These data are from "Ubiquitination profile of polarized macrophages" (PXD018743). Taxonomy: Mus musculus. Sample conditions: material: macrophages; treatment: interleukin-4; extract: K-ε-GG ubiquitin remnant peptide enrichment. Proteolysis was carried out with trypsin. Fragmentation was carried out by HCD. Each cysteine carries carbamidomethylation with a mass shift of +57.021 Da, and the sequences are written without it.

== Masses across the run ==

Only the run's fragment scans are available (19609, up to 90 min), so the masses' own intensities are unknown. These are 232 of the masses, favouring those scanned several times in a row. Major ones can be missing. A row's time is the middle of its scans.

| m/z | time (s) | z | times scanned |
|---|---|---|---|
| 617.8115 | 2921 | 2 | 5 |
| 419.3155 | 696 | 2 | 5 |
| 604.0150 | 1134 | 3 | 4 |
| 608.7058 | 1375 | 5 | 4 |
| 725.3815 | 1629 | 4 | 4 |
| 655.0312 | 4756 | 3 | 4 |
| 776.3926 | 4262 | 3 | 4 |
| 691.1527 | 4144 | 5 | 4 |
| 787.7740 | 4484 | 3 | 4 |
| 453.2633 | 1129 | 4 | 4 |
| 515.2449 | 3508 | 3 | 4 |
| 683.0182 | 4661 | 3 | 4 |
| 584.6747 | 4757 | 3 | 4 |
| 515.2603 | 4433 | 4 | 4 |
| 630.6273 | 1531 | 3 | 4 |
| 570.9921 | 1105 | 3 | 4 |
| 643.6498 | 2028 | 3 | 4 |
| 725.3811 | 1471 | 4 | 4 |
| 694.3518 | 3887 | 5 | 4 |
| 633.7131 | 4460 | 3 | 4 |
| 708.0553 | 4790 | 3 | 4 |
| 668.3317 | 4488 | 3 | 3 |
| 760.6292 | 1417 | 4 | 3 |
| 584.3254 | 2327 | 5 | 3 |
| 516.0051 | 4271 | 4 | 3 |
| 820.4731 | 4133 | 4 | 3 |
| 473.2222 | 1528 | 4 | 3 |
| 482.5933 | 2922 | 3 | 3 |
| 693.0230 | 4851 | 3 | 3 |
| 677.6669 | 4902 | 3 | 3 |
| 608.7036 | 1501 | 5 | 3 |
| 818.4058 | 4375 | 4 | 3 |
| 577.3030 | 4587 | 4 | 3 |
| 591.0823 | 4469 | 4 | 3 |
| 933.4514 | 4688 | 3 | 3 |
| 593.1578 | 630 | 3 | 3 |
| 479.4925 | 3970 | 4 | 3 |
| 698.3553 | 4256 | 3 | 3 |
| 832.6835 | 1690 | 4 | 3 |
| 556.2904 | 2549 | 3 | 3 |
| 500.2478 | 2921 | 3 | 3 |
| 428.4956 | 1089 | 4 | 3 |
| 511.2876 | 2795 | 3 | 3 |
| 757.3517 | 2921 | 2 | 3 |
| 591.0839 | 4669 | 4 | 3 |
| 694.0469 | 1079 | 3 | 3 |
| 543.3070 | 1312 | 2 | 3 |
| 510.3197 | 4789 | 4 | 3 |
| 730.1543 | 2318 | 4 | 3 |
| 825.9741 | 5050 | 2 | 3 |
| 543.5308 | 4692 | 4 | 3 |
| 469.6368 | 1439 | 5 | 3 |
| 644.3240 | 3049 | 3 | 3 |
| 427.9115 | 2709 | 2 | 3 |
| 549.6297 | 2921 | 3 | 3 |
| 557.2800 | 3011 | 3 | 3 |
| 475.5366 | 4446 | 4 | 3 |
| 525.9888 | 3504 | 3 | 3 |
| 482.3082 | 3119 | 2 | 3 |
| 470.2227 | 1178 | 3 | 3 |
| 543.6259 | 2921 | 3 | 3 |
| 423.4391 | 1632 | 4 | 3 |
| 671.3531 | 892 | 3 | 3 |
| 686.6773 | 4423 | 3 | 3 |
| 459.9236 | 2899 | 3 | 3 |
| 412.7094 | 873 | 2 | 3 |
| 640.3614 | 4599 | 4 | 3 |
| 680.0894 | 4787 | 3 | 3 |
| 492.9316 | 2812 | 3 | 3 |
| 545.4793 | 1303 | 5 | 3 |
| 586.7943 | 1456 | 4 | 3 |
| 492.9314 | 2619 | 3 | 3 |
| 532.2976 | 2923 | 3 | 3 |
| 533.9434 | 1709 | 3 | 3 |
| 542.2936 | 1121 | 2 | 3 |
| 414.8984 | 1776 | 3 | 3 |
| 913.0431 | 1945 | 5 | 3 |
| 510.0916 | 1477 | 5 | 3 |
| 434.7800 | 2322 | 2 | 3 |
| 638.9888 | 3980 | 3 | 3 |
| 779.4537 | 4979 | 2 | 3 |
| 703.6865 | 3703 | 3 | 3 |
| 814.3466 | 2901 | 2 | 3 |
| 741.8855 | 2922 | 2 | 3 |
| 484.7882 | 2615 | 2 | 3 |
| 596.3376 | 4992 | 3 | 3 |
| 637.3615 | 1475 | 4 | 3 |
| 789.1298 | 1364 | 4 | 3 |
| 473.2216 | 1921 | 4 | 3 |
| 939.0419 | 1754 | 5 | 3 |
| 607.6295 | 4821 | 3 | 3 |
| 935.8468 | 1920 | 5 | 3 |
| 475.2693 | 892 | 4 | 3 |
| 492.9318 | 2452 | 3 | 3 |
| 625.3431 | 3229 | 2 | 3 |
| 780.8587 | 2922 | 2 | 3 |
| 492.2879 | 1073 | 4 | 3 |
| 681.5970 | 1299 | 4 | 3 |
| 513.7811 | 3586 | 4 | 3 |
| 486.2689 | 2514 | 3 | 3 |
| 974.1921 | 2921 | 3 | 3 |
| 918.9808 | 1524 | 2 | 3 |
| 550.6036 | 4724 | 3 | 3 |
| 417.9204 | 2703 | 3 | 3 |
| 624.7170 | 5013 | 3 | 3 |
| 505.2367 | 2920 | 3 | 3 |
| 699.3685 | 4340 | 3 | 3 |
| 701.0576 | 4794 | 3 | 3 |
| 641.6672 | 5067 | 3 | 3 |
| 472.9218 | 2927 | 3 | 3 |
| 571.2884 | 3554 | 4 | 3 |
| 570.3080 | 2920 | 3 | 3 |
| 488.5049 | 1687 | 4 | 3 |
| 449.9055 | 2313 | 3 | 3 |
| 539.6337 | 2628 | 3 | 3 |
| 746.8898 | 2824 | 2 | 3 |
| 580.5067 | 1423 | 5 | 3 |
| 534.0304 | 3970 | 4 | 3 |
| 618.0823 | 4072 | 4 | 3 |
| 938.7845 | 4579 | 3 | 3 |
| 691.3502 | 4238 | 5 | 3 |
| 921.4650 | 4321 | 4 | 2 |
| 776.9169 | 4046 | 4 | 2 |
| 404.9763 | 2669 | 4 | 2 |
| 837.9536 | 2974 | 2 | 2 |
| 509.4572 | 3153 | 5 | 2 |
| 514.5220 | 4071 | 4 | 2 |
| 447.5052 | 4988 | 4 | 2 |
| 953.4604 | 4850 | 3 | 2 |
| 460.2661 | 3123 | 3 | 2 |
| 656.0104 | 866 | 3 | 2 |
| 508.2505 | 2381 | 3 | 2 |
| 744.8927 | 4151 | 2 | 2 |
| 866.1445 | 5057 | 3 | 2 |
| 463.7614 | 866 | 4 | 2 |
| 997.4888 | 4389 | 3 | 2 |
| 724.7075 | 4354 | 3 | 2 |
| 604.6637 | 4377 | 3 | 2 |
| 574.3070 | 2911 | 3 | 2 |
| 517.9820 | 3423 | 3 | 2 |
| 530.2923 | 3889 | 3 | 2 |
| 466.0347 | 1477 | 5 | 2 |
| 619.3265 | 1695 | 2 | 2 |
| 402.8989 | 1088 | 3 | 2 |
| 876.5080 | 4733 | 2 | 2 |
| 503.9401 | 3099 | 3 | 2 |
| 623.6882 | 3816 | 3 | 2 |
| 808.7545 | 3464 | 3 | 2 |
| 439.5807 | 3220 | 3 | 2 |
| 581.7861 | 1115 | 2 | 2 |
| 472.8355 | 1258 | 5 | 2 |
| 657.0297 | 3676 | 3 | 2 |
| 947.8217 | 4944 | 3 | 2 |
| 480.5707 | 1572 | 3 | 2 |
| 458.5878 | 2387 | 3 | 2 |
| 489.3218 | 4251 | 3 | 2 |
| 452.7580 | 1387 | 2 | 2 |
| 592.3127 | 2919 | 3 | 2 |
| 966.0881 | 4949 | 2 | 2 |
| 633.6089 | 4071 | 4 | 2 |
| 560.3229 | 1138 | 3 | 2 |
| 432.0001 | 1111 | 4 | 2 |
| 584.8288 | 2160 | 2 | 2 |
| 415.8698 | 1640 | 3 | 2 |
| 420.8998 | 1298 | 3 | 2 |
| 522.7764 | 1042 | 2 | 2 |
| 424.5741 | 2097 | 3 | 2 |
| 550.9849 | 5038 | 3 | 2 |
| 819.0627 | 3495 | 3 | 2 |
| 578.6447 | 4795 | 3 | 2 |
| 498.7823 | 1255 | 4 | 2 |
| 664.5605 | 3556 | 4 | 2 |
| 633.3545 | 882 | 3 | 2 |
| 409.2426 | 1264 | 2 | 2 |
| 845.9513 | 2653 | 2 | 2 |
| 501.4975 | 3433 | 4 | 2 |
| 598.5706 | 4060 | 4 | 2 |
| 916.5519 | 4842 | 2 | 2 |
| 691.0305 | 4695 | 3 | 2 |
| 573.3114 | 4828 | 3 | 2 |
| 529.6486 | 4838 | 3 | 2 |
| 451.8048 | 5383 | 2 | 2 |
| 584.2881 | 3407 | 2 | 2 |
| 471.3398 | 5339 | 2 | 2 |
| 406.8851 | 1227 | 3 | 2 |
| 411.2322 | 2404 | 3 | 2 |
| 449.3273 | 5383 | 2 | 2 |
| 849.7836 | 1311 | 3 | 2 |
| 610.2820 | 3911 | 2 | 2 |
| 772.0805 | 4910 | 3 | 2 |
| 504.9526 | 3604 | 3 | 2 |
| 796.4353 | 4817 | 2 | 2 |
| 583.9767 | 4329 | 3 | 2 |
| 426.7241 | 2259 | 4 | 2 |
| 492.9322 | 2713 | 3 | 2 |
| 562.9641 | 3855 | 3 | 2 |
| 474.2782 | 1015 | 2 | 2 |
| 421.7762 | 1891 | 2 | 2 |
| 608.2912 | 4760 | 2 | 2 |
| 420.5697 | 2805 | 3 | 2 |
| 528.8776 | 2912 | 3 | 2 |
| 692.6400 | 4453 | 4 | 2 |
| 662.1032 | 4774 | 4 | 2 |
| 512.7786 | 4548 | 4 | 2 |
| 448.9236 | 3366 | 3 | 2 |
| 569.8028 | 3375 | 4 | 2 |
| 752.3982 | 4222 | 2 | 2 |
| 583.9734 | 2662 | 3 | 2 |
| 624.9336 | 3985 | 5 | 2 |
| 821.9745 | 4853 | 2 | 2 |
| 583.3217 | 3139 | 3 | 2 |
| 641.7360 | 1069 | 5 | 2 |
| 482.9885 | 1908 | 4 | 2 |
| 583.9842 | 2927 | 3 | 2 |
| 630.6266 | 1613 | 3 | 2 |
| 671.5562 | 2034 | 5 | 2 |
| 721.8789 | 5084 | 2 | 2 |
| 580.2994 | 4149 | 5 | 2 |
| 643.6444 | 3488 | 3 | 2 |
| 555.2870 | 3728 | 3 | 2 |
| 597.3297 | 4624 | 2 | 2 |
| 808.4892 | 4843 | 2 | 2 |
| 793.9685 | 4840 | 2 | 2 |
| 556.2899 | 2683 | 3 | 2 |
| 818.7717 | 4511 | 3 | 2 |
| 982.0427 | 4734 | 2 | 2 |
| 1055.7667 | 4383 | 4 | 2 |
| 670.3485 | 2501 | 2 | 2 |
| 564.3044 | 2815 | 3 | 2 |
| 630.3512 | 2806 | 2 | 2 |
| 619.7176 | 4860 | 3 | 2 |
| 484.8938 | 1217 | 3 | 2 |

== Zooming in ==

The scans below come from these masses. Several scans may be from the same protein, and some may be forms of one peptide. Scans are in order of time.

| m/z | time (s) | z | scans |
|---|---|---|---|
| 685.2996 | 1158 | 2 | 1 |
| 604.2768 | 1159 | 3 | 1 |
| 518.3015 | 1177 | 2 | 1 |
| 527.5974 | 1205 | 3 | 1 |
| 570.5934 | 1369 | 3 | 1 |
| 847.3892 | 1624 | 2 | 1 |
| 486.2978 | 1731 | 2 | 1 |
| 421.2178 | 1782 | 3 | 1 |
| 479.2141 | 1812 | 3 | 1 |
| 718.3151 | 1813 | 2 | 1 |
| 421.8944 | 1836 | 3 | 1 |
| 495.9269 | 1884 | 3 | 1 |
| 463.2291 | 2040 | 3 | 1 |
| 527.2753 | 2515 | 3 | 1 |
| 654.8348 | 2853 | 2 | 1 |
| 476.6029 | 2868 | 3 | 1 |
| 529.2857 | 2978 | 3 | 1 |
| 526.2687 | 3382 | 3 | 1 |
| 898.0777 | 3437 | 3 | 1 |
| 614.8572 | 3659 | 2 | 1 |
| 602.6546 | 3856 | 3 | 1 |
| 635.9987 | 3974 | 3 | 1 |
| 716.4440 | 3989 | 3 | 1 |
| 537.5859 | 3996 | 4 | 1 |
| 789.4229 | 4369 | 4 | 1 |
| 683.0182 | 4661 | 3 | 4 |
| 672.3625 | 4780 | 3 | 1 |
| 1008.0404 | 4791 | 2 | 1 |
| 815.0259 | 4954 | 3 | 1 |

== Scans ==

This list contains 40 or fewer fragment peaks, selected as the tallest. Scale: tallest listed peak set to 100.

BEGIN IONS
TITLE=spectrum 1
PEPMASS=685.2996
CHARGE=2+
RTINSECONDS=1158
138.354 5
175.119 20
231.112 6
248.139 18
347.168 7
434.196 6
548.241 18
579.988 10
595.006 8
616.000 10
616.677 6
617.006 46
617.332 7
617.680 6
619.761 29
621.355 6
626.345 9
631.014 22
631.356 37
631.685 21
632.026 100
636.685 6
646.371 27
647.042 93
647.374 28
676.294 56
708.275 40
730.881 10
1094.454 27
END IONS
Best candidate: QFGSK[GG]CNSGDR
Match confidence: confident
Lower-ranked matches: -
Peak labels: 175.119 [y1+], 248.139 [a2+], 347.168 [y3+], 434.196 [y4+], 548.241 [y5+], 676.294 [parent-H2O++], 708.275 [y6+], 1094.454 [y9+]

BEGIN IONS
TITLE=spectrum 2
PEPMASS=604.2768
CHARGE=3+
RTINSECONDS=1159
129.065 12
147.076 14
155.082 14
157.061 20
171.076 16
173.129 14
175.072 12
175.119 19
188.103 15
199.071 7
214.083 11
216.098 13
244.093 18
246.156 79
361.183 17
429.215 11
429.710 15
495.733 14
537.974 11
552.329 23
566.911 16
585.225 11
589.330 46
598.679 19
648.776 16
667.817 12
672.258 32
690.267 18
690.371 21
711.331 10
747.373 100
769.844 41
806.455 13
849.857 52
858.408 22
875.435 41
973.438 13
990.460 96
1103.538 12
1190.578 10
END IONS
Best candidate: QSSSSGSSIDQGSK[GG]DAR
Match confidence: confident
Lower-ranked matches: -
Peak labels: 147.076 [internal-SS-CO], 157.061 [internal-SS-H2O], 175.072 [internal-SS], 175.119 [y1+], 188.103 [a2+], 199.071 [b2-NH3+], 216.098 [b2+], 244.093 [internal-DQ], 246.156 [y2+], 361.183 [y3+], 429.215 [y7-H2O++], 429.710 [y7-NH3++], 495.733 [y8++], 667.817 [y12++], 690.267 [b8-H2O+], 711.331 [y13++], 747.373 [y6+], 858.408 [y7-NH3+], 875.435 [y7+], 973.438 [y8-NH3+], 990.460 [y8+], 1103.538 [y9+], 1190.578 [y10+]

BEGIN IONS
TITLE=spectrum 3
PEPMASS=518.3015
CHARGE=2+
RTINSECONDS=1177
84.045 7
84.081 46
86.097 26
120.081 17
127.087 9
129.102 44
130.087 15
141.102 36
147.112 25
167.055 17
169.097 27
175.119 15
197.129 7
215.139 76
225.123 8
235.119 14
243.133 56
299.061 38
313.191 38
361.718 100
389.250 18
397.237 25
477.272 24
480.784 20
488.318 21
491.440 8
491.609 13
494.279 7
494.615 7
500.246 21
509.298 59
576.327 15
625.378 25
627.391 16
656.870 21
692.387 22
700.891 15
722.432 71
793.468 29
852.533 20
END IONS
Best candidate: ELAPHVK[GG]K
Match confidence: confident
Lower-ranked matches: -
Peak labels: 84.045 [immonium E-H2O], 84.081 [immonium K-NH3], 86.097 [immonium L/I], 129.102 [y1-H2O+], 130.087 [y1-NH3+], 141.102 [internal-AP-CO], 147.112 [y1+], 169.097 [internal-AP], 215.139 [a2+], 225.123 [b2-H2O+], 235.119 [internal-PH], 243.133 [b2+], 313.191 [y4++], 361.718 [y5++], 389.250 [y2+], 397.237 [y6++], 488.318 [y3+], 509.298 [parent-H2O++], 576.327 [internal-PHVK[GG]], 625.378 [y4+], 722.432 [y5+], 793.468 [y6+]

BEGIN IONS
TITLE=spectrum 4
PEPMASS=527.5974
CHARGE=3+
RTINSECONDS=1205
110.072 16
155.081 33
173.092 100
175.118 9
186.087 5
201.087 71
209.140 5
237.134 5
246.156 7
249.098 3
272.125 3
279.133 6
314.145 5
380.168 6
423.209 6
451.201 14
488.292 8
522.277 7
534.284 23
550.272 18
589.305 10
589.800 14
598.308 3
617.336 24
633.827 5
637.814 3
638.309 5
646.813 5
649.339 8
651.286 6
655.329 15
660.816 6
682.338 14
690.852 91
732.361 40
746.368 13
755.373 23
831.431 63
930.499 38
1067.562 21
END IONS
Best candidate: AEANQHVVDEK[GG]AR
Match confidence: confident
Lower-ranked matches: -
Peak labels: 110.072 [immonium H], 173.092 [a2+], 175.118 [y1+], 186.087 [internal-AN], 201.087 [b2+], 209.140 [internal-HV-CO], 237.134 [internal-HV], 246.156 [y2+], 272.125 [b3+], 314.145 [internal-ANQ], 380.168 [internal-NQH], 451.201 [internal-ANQH], 488.292 [y3+], 534.284 [y8++], 589.305 [y9-H2O++], 589.800 [y9-NH3++], 598.308 [y9++], 617.336 [y4+], 646.813 [y10-NH3++], 651.286 [b6+], 655.329 [y10++], 682.338 [y11-NH3++], 690.852 [y11++], 732.361 [y5+], 746.368 [y12-H2O++], 755.373 [y12++], 831.431 [y6+], 930.499 [y7+], 1067.562 [y8+]

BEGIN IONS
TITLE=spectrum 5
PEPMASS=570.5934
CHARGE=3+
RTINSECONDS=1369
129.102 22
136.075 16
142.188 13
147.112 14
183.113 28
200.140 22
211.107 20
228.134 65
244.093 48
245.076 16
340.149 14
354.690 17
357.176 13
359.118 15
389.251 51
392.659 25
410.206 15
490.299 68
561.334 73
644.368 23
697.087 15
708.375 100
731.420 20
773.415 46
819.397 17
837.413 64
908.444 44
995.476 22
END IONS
Best candidate: LNEDENSAEM[Oxidation]ATK[GG]K
Match confidence: confident
Lower-ranked matches: -
Peak labels: 129.102 [y1-H2O+], 147.112 [y1+], 200.140 [a2+], 211.107 [b2-NH3+], 228.134 [b2+], 244.093 [internal-NE], 245.076 [internal-ED], 340.149 [b3-NH3+], 354.690 [y5++], 357.176 [b3+], 359.118 [internal-NED], 389.251 [y2+], 410.206 [y6-H2O++], 490.299 [y3+], 561.334 [y4+], 644.368 [y5-CH4SO+], 708.375 [y5+], 773.415 [y6-CH4SO+], 819.397 [y6-H2O+], 837.413 [y6+], 908.444 [y7+], 995.476 [y8+]

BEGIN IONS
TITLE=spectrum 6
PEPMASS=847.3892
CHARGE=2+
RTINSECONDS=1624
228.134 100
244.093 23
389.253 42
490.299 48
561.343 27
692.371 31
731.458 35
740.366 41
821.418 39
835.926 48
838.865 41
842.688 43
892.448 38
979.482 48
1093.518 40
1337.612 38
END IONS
Relative to scan 5, the neutral mass is about 15.99 Da lighter. The peaks in common include that scan's b2+, y2+, y3+ and y4+. Shifted by that mass: that scan's y5+ to 692.371, y6+ to 821.418, y7+ to 892.448, y8+ to 979.482.
Best candidate: LNEDENSAEMATK[GG]K
Match confidence: fairly confident
Lower-ranked matches: -
Peak labels: 228.134 [b2+], 244.093 [internal-NE], 389.253 [y2+], 490.299 [y3+], 561.343 [y4+], 692.371 [y5+], 821.418 [y6+], 838.865 [parent-NH3++], 892.448 [y7+], 979.482 [y8+], 1093.518 [y9+], 1337.612 [y11+]

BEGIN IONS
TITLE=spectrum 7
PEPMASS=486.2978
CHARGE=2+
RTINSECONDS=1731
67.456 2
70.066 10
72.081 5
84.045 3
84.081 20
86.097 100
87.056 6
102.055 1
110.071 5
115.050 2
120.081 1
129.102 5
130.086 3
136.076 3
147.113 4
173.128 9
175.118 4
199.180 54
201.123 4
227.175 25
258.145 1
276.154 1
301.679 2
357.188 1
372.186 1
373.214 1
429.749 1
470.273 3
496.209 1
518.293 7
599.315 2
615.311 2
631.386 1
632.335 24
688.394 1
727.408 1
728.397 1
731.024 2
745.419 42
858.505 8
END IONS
Best candidate: LLINK[GG]EK
Match confidence: confident
Lower-ranked matches: -
Peak labels: 84.045 [immonium E-H2O], 84.081 [immonium K-NH3], 86.097 [immonium L/I], 87.056 [immonium N], 102.055 [immonium E], 129.102 [y1-H2O+], 130.086 [y1-NH3+], 147.113 [y1+], 199.180 [a2+], 227.175 [b2+], 258.145 [y2-H2O+], 276.154 [y2+], 357.188 [internal-NK[GG]], 372.186 [internal-K[GG]E], 373.214 [y5++], 470.273 [internal-INK[GG]], 518.293 [y3+], 599.315 [internal-INK[GG]E], 615.311 [y4-NH3+], 632.335 [y4+], 727.408 [y5-H2O+], 728.397 [y5-NH3+], 745.419 [y5+], 858.505 [y6+]

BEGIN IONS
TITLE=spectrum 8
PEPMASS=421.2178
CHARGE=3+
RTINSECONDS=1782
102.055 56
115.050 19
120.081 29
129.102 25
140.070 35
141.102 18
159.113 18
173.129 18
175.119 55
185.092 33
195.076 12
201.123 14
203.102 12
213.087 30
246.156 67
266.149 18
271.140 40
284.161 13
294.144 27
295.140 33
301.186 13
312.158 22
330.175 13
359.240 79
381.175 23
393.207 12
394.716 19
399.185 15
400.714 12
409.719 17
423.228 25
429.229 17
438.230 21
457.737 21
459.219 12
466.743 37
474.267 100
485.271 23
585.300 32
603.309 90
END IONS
Best candidate: ETVSK[GG]EDLAR
Match confidence: confident
Lower-ranked matches: -
Peak labels: 102.055 [a1+], 173.129 [internal-TV-CO], 175.119 [y1+], 201.123 [internal-TV], 203.102 [a2+], 213.087 [b2-H2O+], 246.156 [y2+], 312.158 [b3-H2O+], 330.175 [b5++], 359.240 [y3+], 399.185 [b4-H2O+], 423.228 [y6++], 457.737 [y7-H2O++], 459.219 [internal-SK[GG]E], 466.743 [y7++], 474.267 [y4+], 585.300 [y5-H2O+], 603.309 [y5+]

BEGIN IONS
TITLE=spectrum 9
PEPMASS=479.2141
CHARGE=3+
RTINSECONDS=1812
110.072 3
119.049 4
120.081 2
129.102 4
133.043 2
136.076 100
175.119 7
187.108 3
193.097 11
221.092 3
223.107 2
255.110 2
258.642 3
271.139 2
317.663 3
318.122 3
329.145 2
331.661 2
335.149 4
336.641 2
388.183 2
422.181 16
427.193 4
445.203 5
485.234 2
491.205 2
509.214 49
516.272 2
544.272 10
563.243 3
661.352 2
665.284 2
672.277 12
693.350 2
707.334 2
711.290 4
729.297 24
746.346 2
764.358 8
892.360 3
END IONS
Best candidate: SK[GG]DVYGYSSCR
Match confidence: confident
Lower-ranked matches: -
Peak labels: 133.043 [immonium C(cam)], 136.076 [immonium Y], 175.119 [y1+], 193.097 [internal-YG-CO], 221.092 [internal-YG], 223.107 [b3++], 255.110 [y4++], 318.122 [y2-NH3+], 335.149 [y2+], 336.641 [y5++], 422.181 [y3+], 427.193 [b3-H2O+], 445.203 [b3+], 491.205 [y4-H2O+], 509.214 [y4+], 544.272 [b4+], 672.277 [y5+], 707.334 [b5+], 711.290 [y6-H2O+], 729.297 [y6+], 746.346 [b6-H2O+], 764.358 [b6+], 892.360 [y7+]

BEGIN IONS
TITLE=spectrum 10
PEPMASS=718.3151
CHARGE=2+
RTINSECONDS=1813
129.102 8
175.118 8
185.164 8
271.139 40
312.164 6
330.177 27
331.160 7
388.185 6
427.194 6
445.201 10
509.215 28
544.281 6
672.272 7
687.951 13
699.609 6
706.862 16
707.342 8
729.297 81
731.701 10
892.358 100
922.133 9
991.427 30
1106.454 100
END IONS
The same neutral mass as scan 9, in a different charge state and at about the same time. Shared peaks include scan 9's b3+, b4+, b5+, y1+, y4+, y5+, y6+ and y7+.
Best candidate: SK[GG]DVYGYSSCR
Match confidence: confident
Lower-ranked matches: -
Peak labels: 175.118 [y1+], 312.164 [b2-H2O+], 330.177 [b2+], 427.194 [b3-H2O+], 445.201 [b3+], 509.215 [y4+], 544.281 [b4+], 672.272 [y5+], 707.342 [b5+], 729.297 [y6+], 892.358 [y7+], 991.427 [y8+], 1106.454 [y9+]

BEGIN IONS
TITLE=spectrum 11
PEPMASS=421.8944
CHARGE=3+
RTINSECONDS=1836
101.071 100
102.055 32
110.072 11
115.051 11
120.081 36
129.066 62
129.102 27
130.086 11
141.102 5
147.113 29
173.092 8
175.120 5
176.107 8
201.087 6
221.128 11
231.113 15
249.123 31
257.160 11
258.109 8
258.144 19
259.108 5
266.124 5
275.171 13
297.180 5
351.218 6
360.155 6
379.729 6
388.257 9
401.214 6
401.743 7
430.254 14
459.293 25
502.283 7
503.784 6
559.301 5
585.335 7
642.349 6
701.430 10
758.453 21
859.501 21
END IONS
Best candidate: GAEFTGK[GG]AIQK
Match confidence: confident
Lower-ranked matches: -
Peak labels: 101.071 [a2+], 102.055 [immonium E], 120.081 [immonium F], 129.066 [b2+], 129.102 [y1-H2O+], 130.086 [y1-NH3+], 147.113 [y1+], 173.092 [internal-AE-CO], 201.087 [internal-AE], 221.128 [internal-FT-CO], 231.113 [internal-FT-H2O], 249.123 [internal-FT], 257.160 [y2-H2O+], 258.109 [b3+], 258.144 [y2-NH3+], 275.171 [y2+], 351.218 [y5++], 379.729 [y6++], 388.257 [y3+], 401.214 [internal-TGK[GG]], 430.254 [y7++], 459.293 [y4+], 503.784 [y8++], 559.301 [y9-H2O++], 701.430 [y5+], 758.453 [y6+], 859.501 [y7+]

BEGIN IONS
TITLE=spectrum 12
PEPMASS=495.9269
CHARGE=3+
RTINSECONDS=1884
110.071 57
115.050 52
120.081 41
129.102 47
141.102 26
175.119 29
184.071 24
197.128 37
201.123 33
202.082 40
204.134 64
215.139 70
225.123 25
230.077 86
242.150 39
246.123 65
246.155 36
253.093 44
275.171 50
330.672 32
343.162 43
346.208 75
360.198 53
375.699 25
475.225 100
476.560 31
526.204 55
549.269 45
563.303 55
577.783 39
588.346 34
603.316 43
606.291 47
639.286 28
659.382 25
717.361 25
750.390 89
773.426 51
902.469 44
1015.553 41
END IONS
Best candidate: NDIQLENAK[GG]AAGK
Match confidence: confident
Lower-ranked matches: -
Peak labels: 129.102 [y1-H2O+], 202.082 [a2+], 204.134 [y2+], 230.077 [b2+], 275.171 [y3+], 343.162 [b3+], 346.208 [y4+], 563.303 [y10-H2O++], 588.346 [y5+], 659.382 [y6+], 773.426 [y7+], 902.469 [y8+], 1015.553 [y9+]

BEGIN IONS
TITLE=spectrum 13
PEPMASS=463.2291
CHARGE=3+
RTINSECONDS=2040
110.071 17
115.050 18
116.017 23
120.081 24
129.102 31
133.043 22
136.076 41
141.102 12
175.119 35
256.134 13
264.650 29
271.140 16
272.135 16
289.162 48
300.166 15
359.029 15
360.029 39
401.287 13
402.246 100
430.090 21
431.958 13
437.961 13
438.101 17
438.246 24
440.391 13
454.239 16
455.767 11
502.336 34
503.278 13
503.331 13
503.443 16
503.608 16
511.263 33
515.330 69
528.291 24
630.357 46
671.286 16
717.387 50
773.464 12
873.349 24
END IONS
Best candidate: K[GG]GPGGCSDLLNR
Match confidence: confident
Lower-ranked matches: -
Peak labels: 115.050 [internal-GG], 133.043 [immonium C(cam)], 175.119 [y1+], 256.134 [b5++], 272.135 [y2-NH3+], 289.162 [y2+], 300.166 [b2+], 402.246 [y3+], 454.239 [b4+], 511.263 [b5+], 515.330 [y4+], 630.357 [y5+], 671.286 [b6+], 717.387 [y6+], 873.349 [b8+]

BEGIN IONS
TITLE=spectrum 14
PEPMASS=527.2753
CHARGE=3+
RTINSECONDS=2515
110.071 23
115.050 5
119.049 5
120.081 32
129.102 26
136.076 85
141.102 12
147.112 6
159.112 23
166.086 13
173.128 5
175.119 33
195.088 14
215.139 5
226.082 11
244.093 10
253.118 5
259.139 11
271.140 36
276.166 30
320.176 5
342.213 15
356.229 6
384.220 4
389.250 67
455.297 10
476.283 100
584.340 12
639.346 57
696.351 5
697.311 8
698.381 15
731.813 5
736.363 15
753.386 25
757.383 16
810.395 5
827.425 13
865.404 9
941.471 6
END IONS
Best candidate: VK[GG]IENENYSLTR
Match confidence: confident
Lower-ranked matches: -
Peak labels: 136.076 [immonium Y], 175.119 [y1+], 215.139 [internal-LT], 226.082 [internal-EN-H2O], 244.093 [internal-EN], 259.139 [y2-NH3+], 276.166 [y2+], 320.176 [y5++], 342.213 [b2+], 356.229 [internal-K[GG]I], 389.250 [y3+], 455.297 [b3+], 476.283 [y4+], 584.340 [b4+], 639.346 [y5+], 698.381 [b5+], 736.363 [y6-NH3+], 753.386 [y6+], 810.395 [b6-NH3+], 827.425 [b6+], 865.404 [y7-NH3+], 941.471 [b7+]

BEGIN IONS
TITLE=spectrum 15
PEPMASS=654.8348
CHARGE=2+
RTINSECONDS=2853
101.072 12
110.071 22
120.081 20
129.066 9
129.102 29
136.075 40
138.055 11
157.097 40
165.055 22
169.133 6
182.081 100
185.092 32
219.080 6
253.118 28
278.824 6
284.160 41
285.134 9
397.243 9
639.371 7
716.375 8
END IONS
Best candidate: SPVLK[GG]CTVGAY
Match confidence: confident
Lower-ranked matches: -
Peak labels: 101.072 [internal-GA-CO], 129.066 [internal-GA], 136.075 [immonium Y], 157.097 [a2+], 182.081 [y1+], 185.092 [b2+], 253.118 [y2+], 284.160 [b3+], 397.243 [b4+]

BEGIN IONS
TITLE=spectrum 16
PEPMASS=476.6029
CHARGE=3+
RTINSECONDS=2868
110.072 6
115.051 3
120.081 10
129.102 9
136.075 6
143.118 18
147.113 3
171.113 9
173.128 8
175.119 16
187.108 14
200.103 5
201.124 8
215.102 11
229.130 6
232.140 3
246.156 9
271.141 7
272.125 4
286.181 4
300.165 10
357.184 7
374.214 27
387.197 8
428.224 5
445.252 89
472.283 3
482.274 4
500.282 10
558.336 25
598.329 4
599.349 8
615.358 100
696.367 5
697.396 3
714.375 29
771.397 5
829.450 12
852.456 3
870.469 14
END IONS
Best candidate: GK[GG]SIVDVGLAQAR
Match confidence: confident
Lower-ranked matches: -
Peak labels: 143.118 [internal-GL-CO], 171.113 [internal-GL], 173.128 [internal-SI-CO], 175.119 [y1+], 187.108 [internal-VD-CO], 200.103 [internal-AQ], 201.124 [internal-SI], 215.102 [internal-VD], 229.130 [y2-NH3+], 246.156 [y2+], 271.141 [internal-AQA], 272.125 [internal-DVG], 300.165 [b2+], 357.184 [y3-NH3+], 374.214 [y3+], 387.197 [b3+], 428.224 [y4-NH3+], 445.252 [y4+], 482.274 [b4-H2O+], 500.282 [b4+], 558.336 [y5+], 598.329 [y6-NH3+], 599.349 [b5+], 615.358 [y6+], 696.367 [b6-H2O+], 697.396 [y7-NH3+], 714.375 [b6+], 829.450 [y8+], 852.456 [b8-H2O+], 870.469 [b8+]

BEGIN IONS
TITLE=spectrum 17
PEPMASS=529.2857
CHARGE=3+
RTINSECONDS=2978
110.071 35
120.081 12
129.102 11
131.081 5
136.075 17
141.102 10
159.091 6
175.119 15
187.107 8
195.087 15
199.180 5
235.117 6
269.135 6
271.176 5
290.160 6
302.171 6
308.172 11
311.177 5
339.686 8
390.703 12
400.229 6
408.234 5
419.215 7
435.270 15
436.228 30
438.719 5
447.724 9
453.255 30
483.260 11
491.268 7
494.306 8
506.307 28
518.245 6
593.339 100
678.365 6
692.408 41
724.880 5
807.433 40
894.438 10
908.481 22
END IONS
Best candidate: HGLQK[GG]TDVSAFLR
Match confidence: confident
Lower-ranked matches: -
Peak labels: 110.071 [immonium H], 120.081 [immonium F], 175.119 [y1+], 187.107 [internal-VS], 195.087 [b2+], 271.176 [y2-NH3+], 290.160 [b3-H2O+], 308.172 [b3+], 339.686 [b5++], 408.234 [a4+], 435.270 [y3+], 436.228 [b4+], 438.719 [b7-H2O++], 447.724 [b7++], 506.307 [y4+], 593.339 [y5+], 678.365 [b5+], 692.408 [y6+], 807.433 [y7+], 894.438 [b7+], 908.481 [y8+]

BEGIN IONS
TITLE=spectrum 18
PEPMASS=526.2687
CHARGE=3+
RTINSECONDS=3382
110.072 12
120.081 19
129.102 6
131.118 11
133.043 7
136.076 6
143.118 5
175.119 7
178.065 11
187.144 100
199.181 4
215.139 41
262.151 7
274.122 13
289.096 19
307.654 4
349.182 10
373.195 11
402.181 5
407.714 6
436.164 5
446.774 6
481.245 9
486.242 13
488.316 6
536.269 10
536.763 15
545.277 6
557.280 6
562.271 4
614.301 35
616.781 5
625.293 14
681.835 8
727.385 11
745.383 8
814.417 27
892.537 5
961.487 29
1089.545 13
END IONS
Best candidate: TLLCQFSLGAHSSR
Match confidence: confident
Lower-ranked matches: -
Peak labels: 110.072 [immonium H], 120.081 [immonium F], 133.043 [immonium C(cam)], 175.119 [y1+], 187.144 [a2+], 215.139 [b2+], 262.151 [y2+], 274.122 [internal-LC], 289.096 [internal-CQ], 307.654 [y6++], 349.182 [y3+], 402.181 [internal-LCQ], 407.714 [y8++], 436.164 [internal-CQF], 481.245 [y9++], 486.242 [y4+], 536.269 [y10-H2O++], 536.763 [y10-NH3++], 545.277 [y10++], 557.280 [y5+], 614.301 [y6+], 616.781 [y11-NH3++], 625.293 [y11++], 681.835 [y12++], 727.385 [y7+], 814.417 [y8+], 961.487 [y9+], 1089.545 [y10+]

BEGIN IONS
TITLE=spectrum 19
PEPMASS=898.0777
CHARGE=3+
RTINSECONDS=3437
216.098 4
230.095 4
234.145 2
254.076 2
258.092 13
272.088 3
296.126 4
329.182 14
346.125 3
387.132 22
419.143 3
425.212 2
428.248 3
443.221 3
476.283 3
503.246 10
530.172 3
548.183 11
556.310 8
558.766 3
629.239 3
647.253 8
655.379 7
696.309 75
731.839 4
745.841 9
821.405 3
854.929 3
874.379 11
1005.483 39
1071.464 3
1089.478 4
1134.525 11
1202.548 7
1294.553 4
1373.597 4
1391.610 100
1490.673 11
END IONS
Best candidate: DSSEEVNLSQIVPCEPSSEEK[GG]SK
Match confidence: confident
Lower-ranked matches: -
Peak labels: 216.098 [internal-SQ], 230.095 [internal-PC-CO], 234.145 [y2+], 258.092 [internal-PC], 272.088 [b3-H2O+], 329.182 [internal-LSQ], 346.125 [internal-SEE], 387.132 [internal-PCE], 419.143 [b4+], 428.248 [internal-SQIV], 443.221 [internal-NLSQ], 476.283 [y3+], 503.246 [y8++], 530.172 [b5-H2O+], 548.183 [b5+], 558.766 [y9-H2O++], 629.239 [b6-H2O+], 647.253 [b6+], 696.309 [y11++], 745.841 [y12++], 821.405 [y6+], 874.379 [b8+], 1005.483 [y8+], 1071.464 [b10-H2O+], 1089.478 [b10+], 1134.525 [y9+], 1202.548 [b11+], 1294.553 [y10+], 1373.597 [y11-H2O+], 1391.610 [y11+], 1490.673 [y12+]

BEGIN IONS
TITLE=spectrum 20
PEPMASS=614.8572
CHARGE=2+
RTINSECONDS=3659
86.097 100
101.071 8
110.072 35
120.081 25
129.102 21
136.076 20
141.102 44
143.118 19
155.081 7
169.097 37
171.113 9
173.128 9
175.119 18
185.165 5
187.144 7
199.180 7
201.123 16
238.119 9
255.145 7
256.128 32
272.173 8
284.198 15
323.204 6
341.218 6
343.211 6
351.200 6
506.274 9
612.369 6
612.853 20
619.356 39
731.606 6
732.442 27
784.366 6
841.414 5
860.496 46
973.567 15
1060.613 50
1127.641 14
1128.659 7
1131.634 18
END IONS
Best candidate: PASLQILYAPR
Match confidence: confident
Lower-ranked matches: -
Peak labels: 86.097 [immonium L/I], 101.071 [immonium Q], 136.076 [immonium Y], 141.102 [a2+], 169.097 [b2+], 173.128 [internal-SL-CO], 175.119 [y1+], 201.123 [internal-SL], 238.119 [b3-H2O+], 255.145 [y2-NH3+], 256.128 [b3+], 272.173 [y2+], 343.211 [y3+], 351.200 [b4-H2O+], 506.274 [y4+], 619.356 [y5+], 732.442 [y6+], 860.496 [y7+], 973.567 [y8+], 1060.613 [y9+], 1131.634 [y10+]

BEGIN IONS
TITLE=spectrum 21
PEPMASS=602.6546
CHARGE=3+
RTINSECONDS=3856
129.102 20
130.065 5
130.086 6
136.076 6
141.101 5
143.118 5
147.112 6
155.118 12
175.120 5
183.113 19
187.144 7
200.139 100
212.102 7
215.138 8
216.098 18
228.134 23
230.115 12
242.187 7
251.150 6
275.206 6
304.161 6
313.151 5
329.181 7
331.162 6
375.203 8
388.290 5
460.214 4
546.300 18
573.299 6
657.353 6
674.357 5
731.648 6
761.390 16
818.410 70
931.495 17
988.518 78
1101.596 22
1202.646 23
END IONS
Best candidate: NLFTQTLGLGSQK[GG]ER
Match confidence: confident
Lower-ranked matches: -
Peak labels: 175.120 [y1+], 187.144 [internal-TL-CO], 200.139 [a2+], 212.102 [internal-TQ-H2O], 215.138 [internal-TL], 216.098 [internal-SQ], 228.134 [b2+], 230.115 [internal-TQ], 304.161 [y2+], 313.151 [internal-TQT-H2O], 331.162 [internal-TQT], 375.203 [b3+], 546.300 [y3+], 674.357 [y4+], 761.390 [y5+], 818.410 [y6+], 931.495 [y7+], 988.518 [y8+], 1101.596 [y9+], 1202.646 [y10+]

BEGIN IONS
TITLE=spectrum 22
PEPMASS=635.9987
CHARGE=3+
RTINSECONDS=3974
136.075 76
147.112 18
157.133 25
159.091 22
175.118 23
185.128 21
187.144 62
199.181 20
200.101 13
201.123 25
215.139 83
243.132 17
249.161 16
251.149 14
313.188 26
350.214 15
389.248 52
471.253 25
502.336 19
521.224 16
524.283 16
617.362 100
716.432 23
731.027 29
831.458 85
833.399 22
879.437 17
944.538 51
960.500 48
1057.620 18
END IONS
Best candidate: LAQYLEDLEDVDLK[GG]K
Match confidence: confident
Lower-ranked matches: -
Peak labels: 136.075 [immonium Y], 147.112 [y1+], 157.133 [a2+], 185.128 [b2+], 200.101 [internal-AQ], 215.139 [internal-LE-CO], 243.132 [internal-LE], 313.188 [b3+], 389.248 [y2+], 471.253 [internal-DLK[GG]], 502.336 [y3+], 521.224 [internal-YLED], 617.362 [y4+], 716.432 [y5+], 831.458 [y6+], 833.399 [b7+], 960.500 [y7+]

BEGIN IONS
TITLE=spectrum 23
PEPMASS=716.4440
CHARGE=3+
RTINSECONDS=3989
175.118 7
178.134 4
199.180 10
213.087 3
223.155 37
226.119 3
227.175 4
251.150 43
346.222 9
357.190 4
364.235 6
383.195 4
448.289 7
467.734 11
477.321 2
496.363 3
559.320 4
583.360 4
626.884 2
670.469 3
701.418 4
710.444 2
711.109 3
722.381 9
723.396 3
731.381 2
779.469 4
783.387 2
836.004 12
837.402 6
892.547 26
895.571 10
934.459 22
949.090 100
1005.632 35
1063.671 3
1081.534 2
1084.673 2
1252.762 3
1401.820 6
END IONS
Best candidate: HLLLLRPPGSPAPQLLVAVR
Match confidence: confident
Lower-ranked matches: -
Peak labels: 175.118 [y1+], 199.180 [internal-LL-CO], 223.155 [a2+], 226.119 [internal-PQ], 227.175 [internal-LL], 251.150 [b2+], 346.222 [b3-H2O+], 364.235 [b3+], 448.289 [y8++], 477.321 [b4+], 496.363 [internal-LLLR], 626.884 [b12++], 670.469 [y6+], 701.418 [y14++], 710.444 [parent-H2O+++], 779.469 [y15++], 836.004 [y16++], 892.547 [y17++], 895.571 [y8+], 949.090 [y18++], 1005.632 [y19++], 1063.671 [y10+], 1084.673 [b10+], 1252.762 [b12+], 1401.820 [y14+]

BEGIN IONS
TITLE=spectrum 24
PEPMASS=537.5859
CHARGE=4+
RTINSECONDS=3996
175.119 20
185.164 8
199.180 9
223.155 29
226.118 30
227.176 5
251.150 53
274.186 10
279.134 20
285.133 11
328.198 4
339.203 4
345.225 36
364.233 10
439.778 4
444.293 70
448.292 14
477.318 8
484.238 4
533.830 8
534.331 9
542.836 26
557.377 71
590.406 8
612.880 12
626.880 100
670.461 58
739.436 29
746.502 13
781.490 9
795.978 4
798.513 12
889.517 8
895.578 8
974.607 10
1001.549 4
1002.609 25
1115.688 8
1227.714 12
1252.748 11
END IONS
Same neutral mass as scan 23, in a different charge state and at about the same time. Shared peaks include scan 23's b3+, b4+, b12+, b12++, y1+, y6+, y8+ and y8++.
Best candidate: HLLLLRPPGSPAPQLLVAVR
Match confidence: confident
Lower-ranked matches: -
Peak labels: 175.119 [y1+], 199.180 [internal-LL-CO], 223.155 [a2+], 226.118 [internal-PQ], 227.176 [internal-LL], 251.150 [b2+], 274.186 [y2+], 328.198 [y3-NH3+], 339.203 [internal-PQL], 345.225 [y3+], 364.233 [b3+], 439.778 [y8-NH3++], 444.293 [y4+], 448.292 [y8++], 477.318 [b4+], 533.830 [b10-H2O++], 534.331 [b10-H2O++ iso1], 542.836 [b10++], 557.377 [y5+], 590.406 [b5+], 626.880 [b12++], 670.461 [y6+], 739.436 [b14++], 746.502 [b6+], 781.490 [y7-NH3+], 795.978 [b15++], 798.513 [y7+], 895.578 [y8+], 1252.748 [b12+]

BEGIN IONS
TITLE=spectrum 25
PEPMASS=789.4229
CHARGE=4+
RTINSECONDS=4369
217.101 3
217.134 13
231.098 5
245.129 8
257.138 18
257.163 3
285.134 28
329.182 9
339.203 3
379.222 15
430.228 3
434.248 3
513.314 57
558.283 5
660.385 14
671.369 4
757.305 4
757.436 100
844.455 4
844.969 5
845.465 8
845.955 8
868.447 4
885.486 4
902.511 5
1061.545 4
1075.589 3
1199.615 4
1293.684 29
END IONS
Best candidate: SQITQLESLK[GG]QLHGFTITEQPFPLQR isolated at M+1
Match confidence: fairly confident
Lower-ranked matches: -
Peak labels: 217.134 [internal-PF-CO], 231.098 [internal-TE], 245.129 [internal-PF], 257.163 [y4++], 329.182 [b3+], 339.203 [internal-PLQ], 379.222 [y6++], 430.228 [b4+], 513.314 [y4+], 558.283 [b5+], 660.385 [y5+], 671.369 [b6+], 757.436 [y6+], 885.486 [y7+]

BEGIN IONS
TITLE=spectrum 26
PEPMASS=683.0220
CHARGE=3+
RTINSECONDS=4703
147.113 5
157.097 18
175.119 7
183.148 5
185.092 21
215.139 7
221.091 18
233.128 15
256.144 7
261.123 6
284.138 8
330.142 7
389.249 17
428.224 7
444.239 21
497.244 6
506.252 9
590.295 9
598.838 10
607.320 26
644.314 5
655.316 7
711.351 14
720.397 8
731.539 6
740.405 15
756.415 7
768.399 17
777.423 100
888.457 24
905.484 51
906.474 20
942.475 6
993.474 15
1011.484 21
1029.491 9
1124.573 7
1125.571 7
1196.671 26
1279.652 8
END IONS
Best candidate: SPVFSHLSSSLQGLW[Dioxidation]TIR
Match confidence: fairly confident
Lower-ranked matches: -
Peak labels: 157.097 [a2+], 175.119 [y1+], 185.092 [b2+], 215.139 [internal-TI], 389.249 [y3+], 428.224 [b8++], 444.239 [y7-H2O++], 506.252 [b10-H2O++], 590.295 [y4-NH3+], 607.320 [y4+], 655.316 [b6+], 720.397 [y5+], 740.405 [a7+], 756.415 [y13-H2O++], 768.399 [b7+], 777.423 [y6+], 888.457 [y7-NH3+], 905.484 [y7+], 942.475 [b9+], 1011.484 [b10-H2O+], 1029.491 [b10+], 1124.573 [b11-H2O+], 1125.571 [b11-H2O+ iso1], 1279.652 [y11+]

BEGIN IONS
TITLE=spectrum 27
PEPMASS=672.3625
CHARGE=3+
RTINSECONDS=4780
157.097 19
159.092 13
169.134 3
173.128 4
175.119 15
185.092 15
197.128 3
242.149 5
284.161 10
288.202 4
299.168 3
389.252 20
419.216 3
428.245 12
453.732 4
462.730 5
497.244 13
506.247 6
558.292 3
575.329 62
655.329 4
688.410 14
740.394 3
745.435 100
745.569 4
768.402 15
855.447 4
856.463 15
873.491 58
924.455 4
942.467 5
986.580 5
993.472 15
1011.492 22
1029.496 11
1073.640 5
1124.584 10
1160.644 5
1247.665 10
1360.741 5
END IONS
Against scan 26, this peptide measures about 31.98 Da lighter. Shared peaks include scan 26's b2+, b6+, b7+, b9+, b10+, y1+ and y3+. Moved by the same mass: scan 26's y4+ to 575.329, y5+ to 688.410, y6+ to 745.435, y7+ to 873.491, y11+ to 1247.665.
Best candidate: SPVFSHLSSSLQGLWTIR
Match confidence: confident
Lower-ranked matches: -
Peak labels: 157.097 [a2+], 159.092 [immonium W], 169.134 [internal-PV-CO], 175.119 [y1+], 185.092 [b2+], 197.128 [internal-PV], 242.149 [internal-LQ], 284.161 [b3+], 288.202 [y2+], 389.252 [y3+], 419.216 [b8-H2O++], 428.245 [y7-H2O++], 462.730 [b9-H2O++], 506.247 [b10-H2O++], 575.329 [y4+], 655.329 [b6+], 688.410 [y5+], 740.394 [y13-H2O++], 745.435 [y6+], 768.402 [b7+], 855.447 [b8+], 856.463 [y7-NH3+], 873.491 [y7+], 924.455 [b9-H2O+], 942.467 [b9+], 986.580 [y8+], 1011.492 [b10-H2O+], 1029.496 [b10+], 1124.584 [b11-H2O+], 1160.644 [y10+], 1247.665 [y11+], 1360.741 [y12+]

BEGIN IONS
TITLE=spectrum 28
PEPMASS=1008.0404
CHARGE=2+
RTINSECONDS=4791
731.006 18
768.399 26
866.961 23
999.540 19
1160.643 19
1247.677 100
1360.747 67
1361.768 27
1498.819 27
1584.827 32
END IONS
Same neutral mass as scan 27, in a different charge state and at about the same time. The peaks in common include scan 27's b7+, y10+, y11+ and y12+.
Best candidate: SPVFSHLSSSLQGLWTIR
Match confidence: tentative
Lower-ranked matches: -
Peak labels: 768.399 [b7+], 999.540 [parent-NH3++], 1160.643 [y10+], 1247.677 [y11+], 1360.747 [y12+], 1584.827 [y14+]

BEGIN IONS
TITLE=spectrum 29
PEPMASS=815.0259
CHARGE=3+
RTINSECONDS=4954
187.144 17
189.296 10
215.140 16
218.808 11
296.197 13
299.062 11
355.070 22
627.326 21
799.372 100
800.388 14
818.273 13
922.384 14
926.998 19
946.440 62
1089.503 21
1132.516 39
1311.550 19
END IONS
Best candidate: YK[GG]DAADSGPYEWFGDFASFR
Match confidence: fairly confident
Lower-ranked matches: -
Peak labels: 627.326 [y5+], 799.372 [y7+], 922.384 [b8+], 946.440 [y8+], 1132.516 [y9+], 1311.550 [b11+]

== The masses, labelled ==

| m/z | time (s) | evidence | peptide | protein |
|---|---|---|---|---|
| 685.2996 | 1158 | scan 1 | QFGSK[GG]CNSGDR | Spryd3 |
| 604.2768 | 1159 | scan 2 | QSSSSGSSIDQGSK[GG]DAR | Spart |
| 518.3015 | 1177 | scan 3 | ELAPHVK[GG]K | Spart |
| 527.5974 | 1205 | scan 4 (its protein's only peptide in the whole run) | AEANQHVVDEK[GG]AR | Rgs19 (rests on one peptide) |
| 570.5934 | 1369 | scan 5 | LNEDENSAEM[Oxidation]ATK[GG]K | Siglec1 |
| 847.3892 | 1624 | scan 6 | LNEDENSAEMATK[GG]K | Siglec1 |
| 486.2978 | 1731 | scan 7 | LLINK[GG]EK | Sirt2 |
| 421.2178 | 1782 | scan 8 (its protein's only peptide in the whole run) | ETVSK[GG]EDLAR | Pank3 (rests on one peptide) |
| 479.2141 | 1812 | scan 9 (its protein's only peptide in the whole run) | SK[GG]DVYGYSSCR | Ccdc71l (rests on one peptide) |
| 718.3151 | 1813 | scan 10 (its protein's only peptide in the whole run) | SK[GG]DVYGYSSCR | Ccdc71l (rests on one peptide) |
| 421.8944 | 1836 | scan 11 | GAEFTGK[GG]AIQK | Spart |
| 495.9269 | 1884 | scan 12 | NDIQLENAK[GG]AAGK | Slfn2 |
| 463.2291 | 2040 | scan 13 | K[GG]GPGGCSDLLNR | Nlrp3 |
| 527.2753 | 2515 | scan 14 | VK[GG]IENENYSLTR | Slfn2 |
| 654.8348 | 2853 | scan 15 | SPVLK[GG]CTVGAY | Spart |
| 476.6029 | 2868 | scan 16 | GK[GG]SIVDVGLAQAR | Spryd3 |
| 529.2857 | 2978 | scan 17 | HGLQK[GG]TDVSAFLR | Nlrp3 |
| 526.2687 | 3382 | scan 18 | TLLCQFSLGAHSSR | Siglec1 |
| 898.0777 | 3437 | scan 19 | DSSEEVNLSQIVPCEPSSEEK[GG]SK | Spart |
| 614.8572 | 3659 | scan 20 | PASLQILYAPR | Siglec1 |
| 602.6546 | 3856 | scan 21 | NLFTQTLGLGSQK[GG]ER | Sirt2 |
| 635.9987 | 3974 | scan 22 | LAQYLEDLEDVDLK[GG]K | Nlrp3 |
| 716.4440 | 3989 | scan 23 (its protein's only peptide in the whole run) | HLLLLRPPGSPAPQLLVAVR | Hps6 (rests on one peptide) |
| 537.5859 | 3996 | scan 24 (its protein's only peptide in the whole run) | HLLLLRPPGSPAPQLLVAVR | Hps6 (rests on one peptide) |
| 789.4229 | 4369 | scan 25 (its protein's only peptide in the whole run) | SQITQLESLK[GG]QLHGFTITEQPFPLQR isolated at M+1 | Cep55 (rests on one peptide) |
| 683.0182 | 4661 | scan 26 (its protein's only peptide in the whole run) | SPVFSHLSSSLQGLW[Dioxidation]TIR | Abcc4 (rests on one peptide) |
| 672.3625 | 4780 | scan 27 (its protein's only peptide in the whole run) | SPVFSHLSSSLQGLWTIR | Abcc4 (rests on one peptide) |
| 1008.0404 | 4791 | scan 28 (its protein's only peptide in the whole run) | SPVFSHLSSSLQGLWTIR (uncertain) | Abcc4, if the peptide is right (rests on one peptide) |
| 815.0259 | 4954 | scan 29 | YK[GG]DAADSGPYEWFGDFASFR | Eef1akmt4 (or a close relative) |

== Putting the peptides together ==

- Scans 1 and 16: 2 peptides of SPRY domain containing 3 (Spryd3, E9Q9B3). These scans cover residues 134-144 and 239-251 of its 442 residues.
- Scans 2, 3, 11, 15 and 19: 5 peptides of Spartin (Spart, Q8R1X6). These scans cover residues 283-293, 369-385, 396-418, 445-455 and 512-519 of its 671 residues.
- Scans 5, 6, 18 and 20: 3 peptides of Sialoadhesin (Siglec1, Q62230). These scans cover residues 215-228, 1333-1343 and 1671-1684 of its 1695 residues.
- Scans 7 and 21: 2 peptides of NAD-dependent protein deacetylase sirtuin-2 (Sirt2, Q8VDQ8). These scans cover residues 43-57 and 283-289 of its 389 residues.
- Scans 12 and 14: 2 peptides of Schlafen family member 2 (Slfn2, Q9Z0I6). These scans cover residues 18-30 and 91-102 of its 378 residues.
- Scans 13, 17 and 22: 3 peptides of NACHT, LRR and PYD domains-containing protein 3 (Nlrp3, Q8R4B8). These scans cover residues 8-22, 488-500 and 543-554 of its 1033 residues.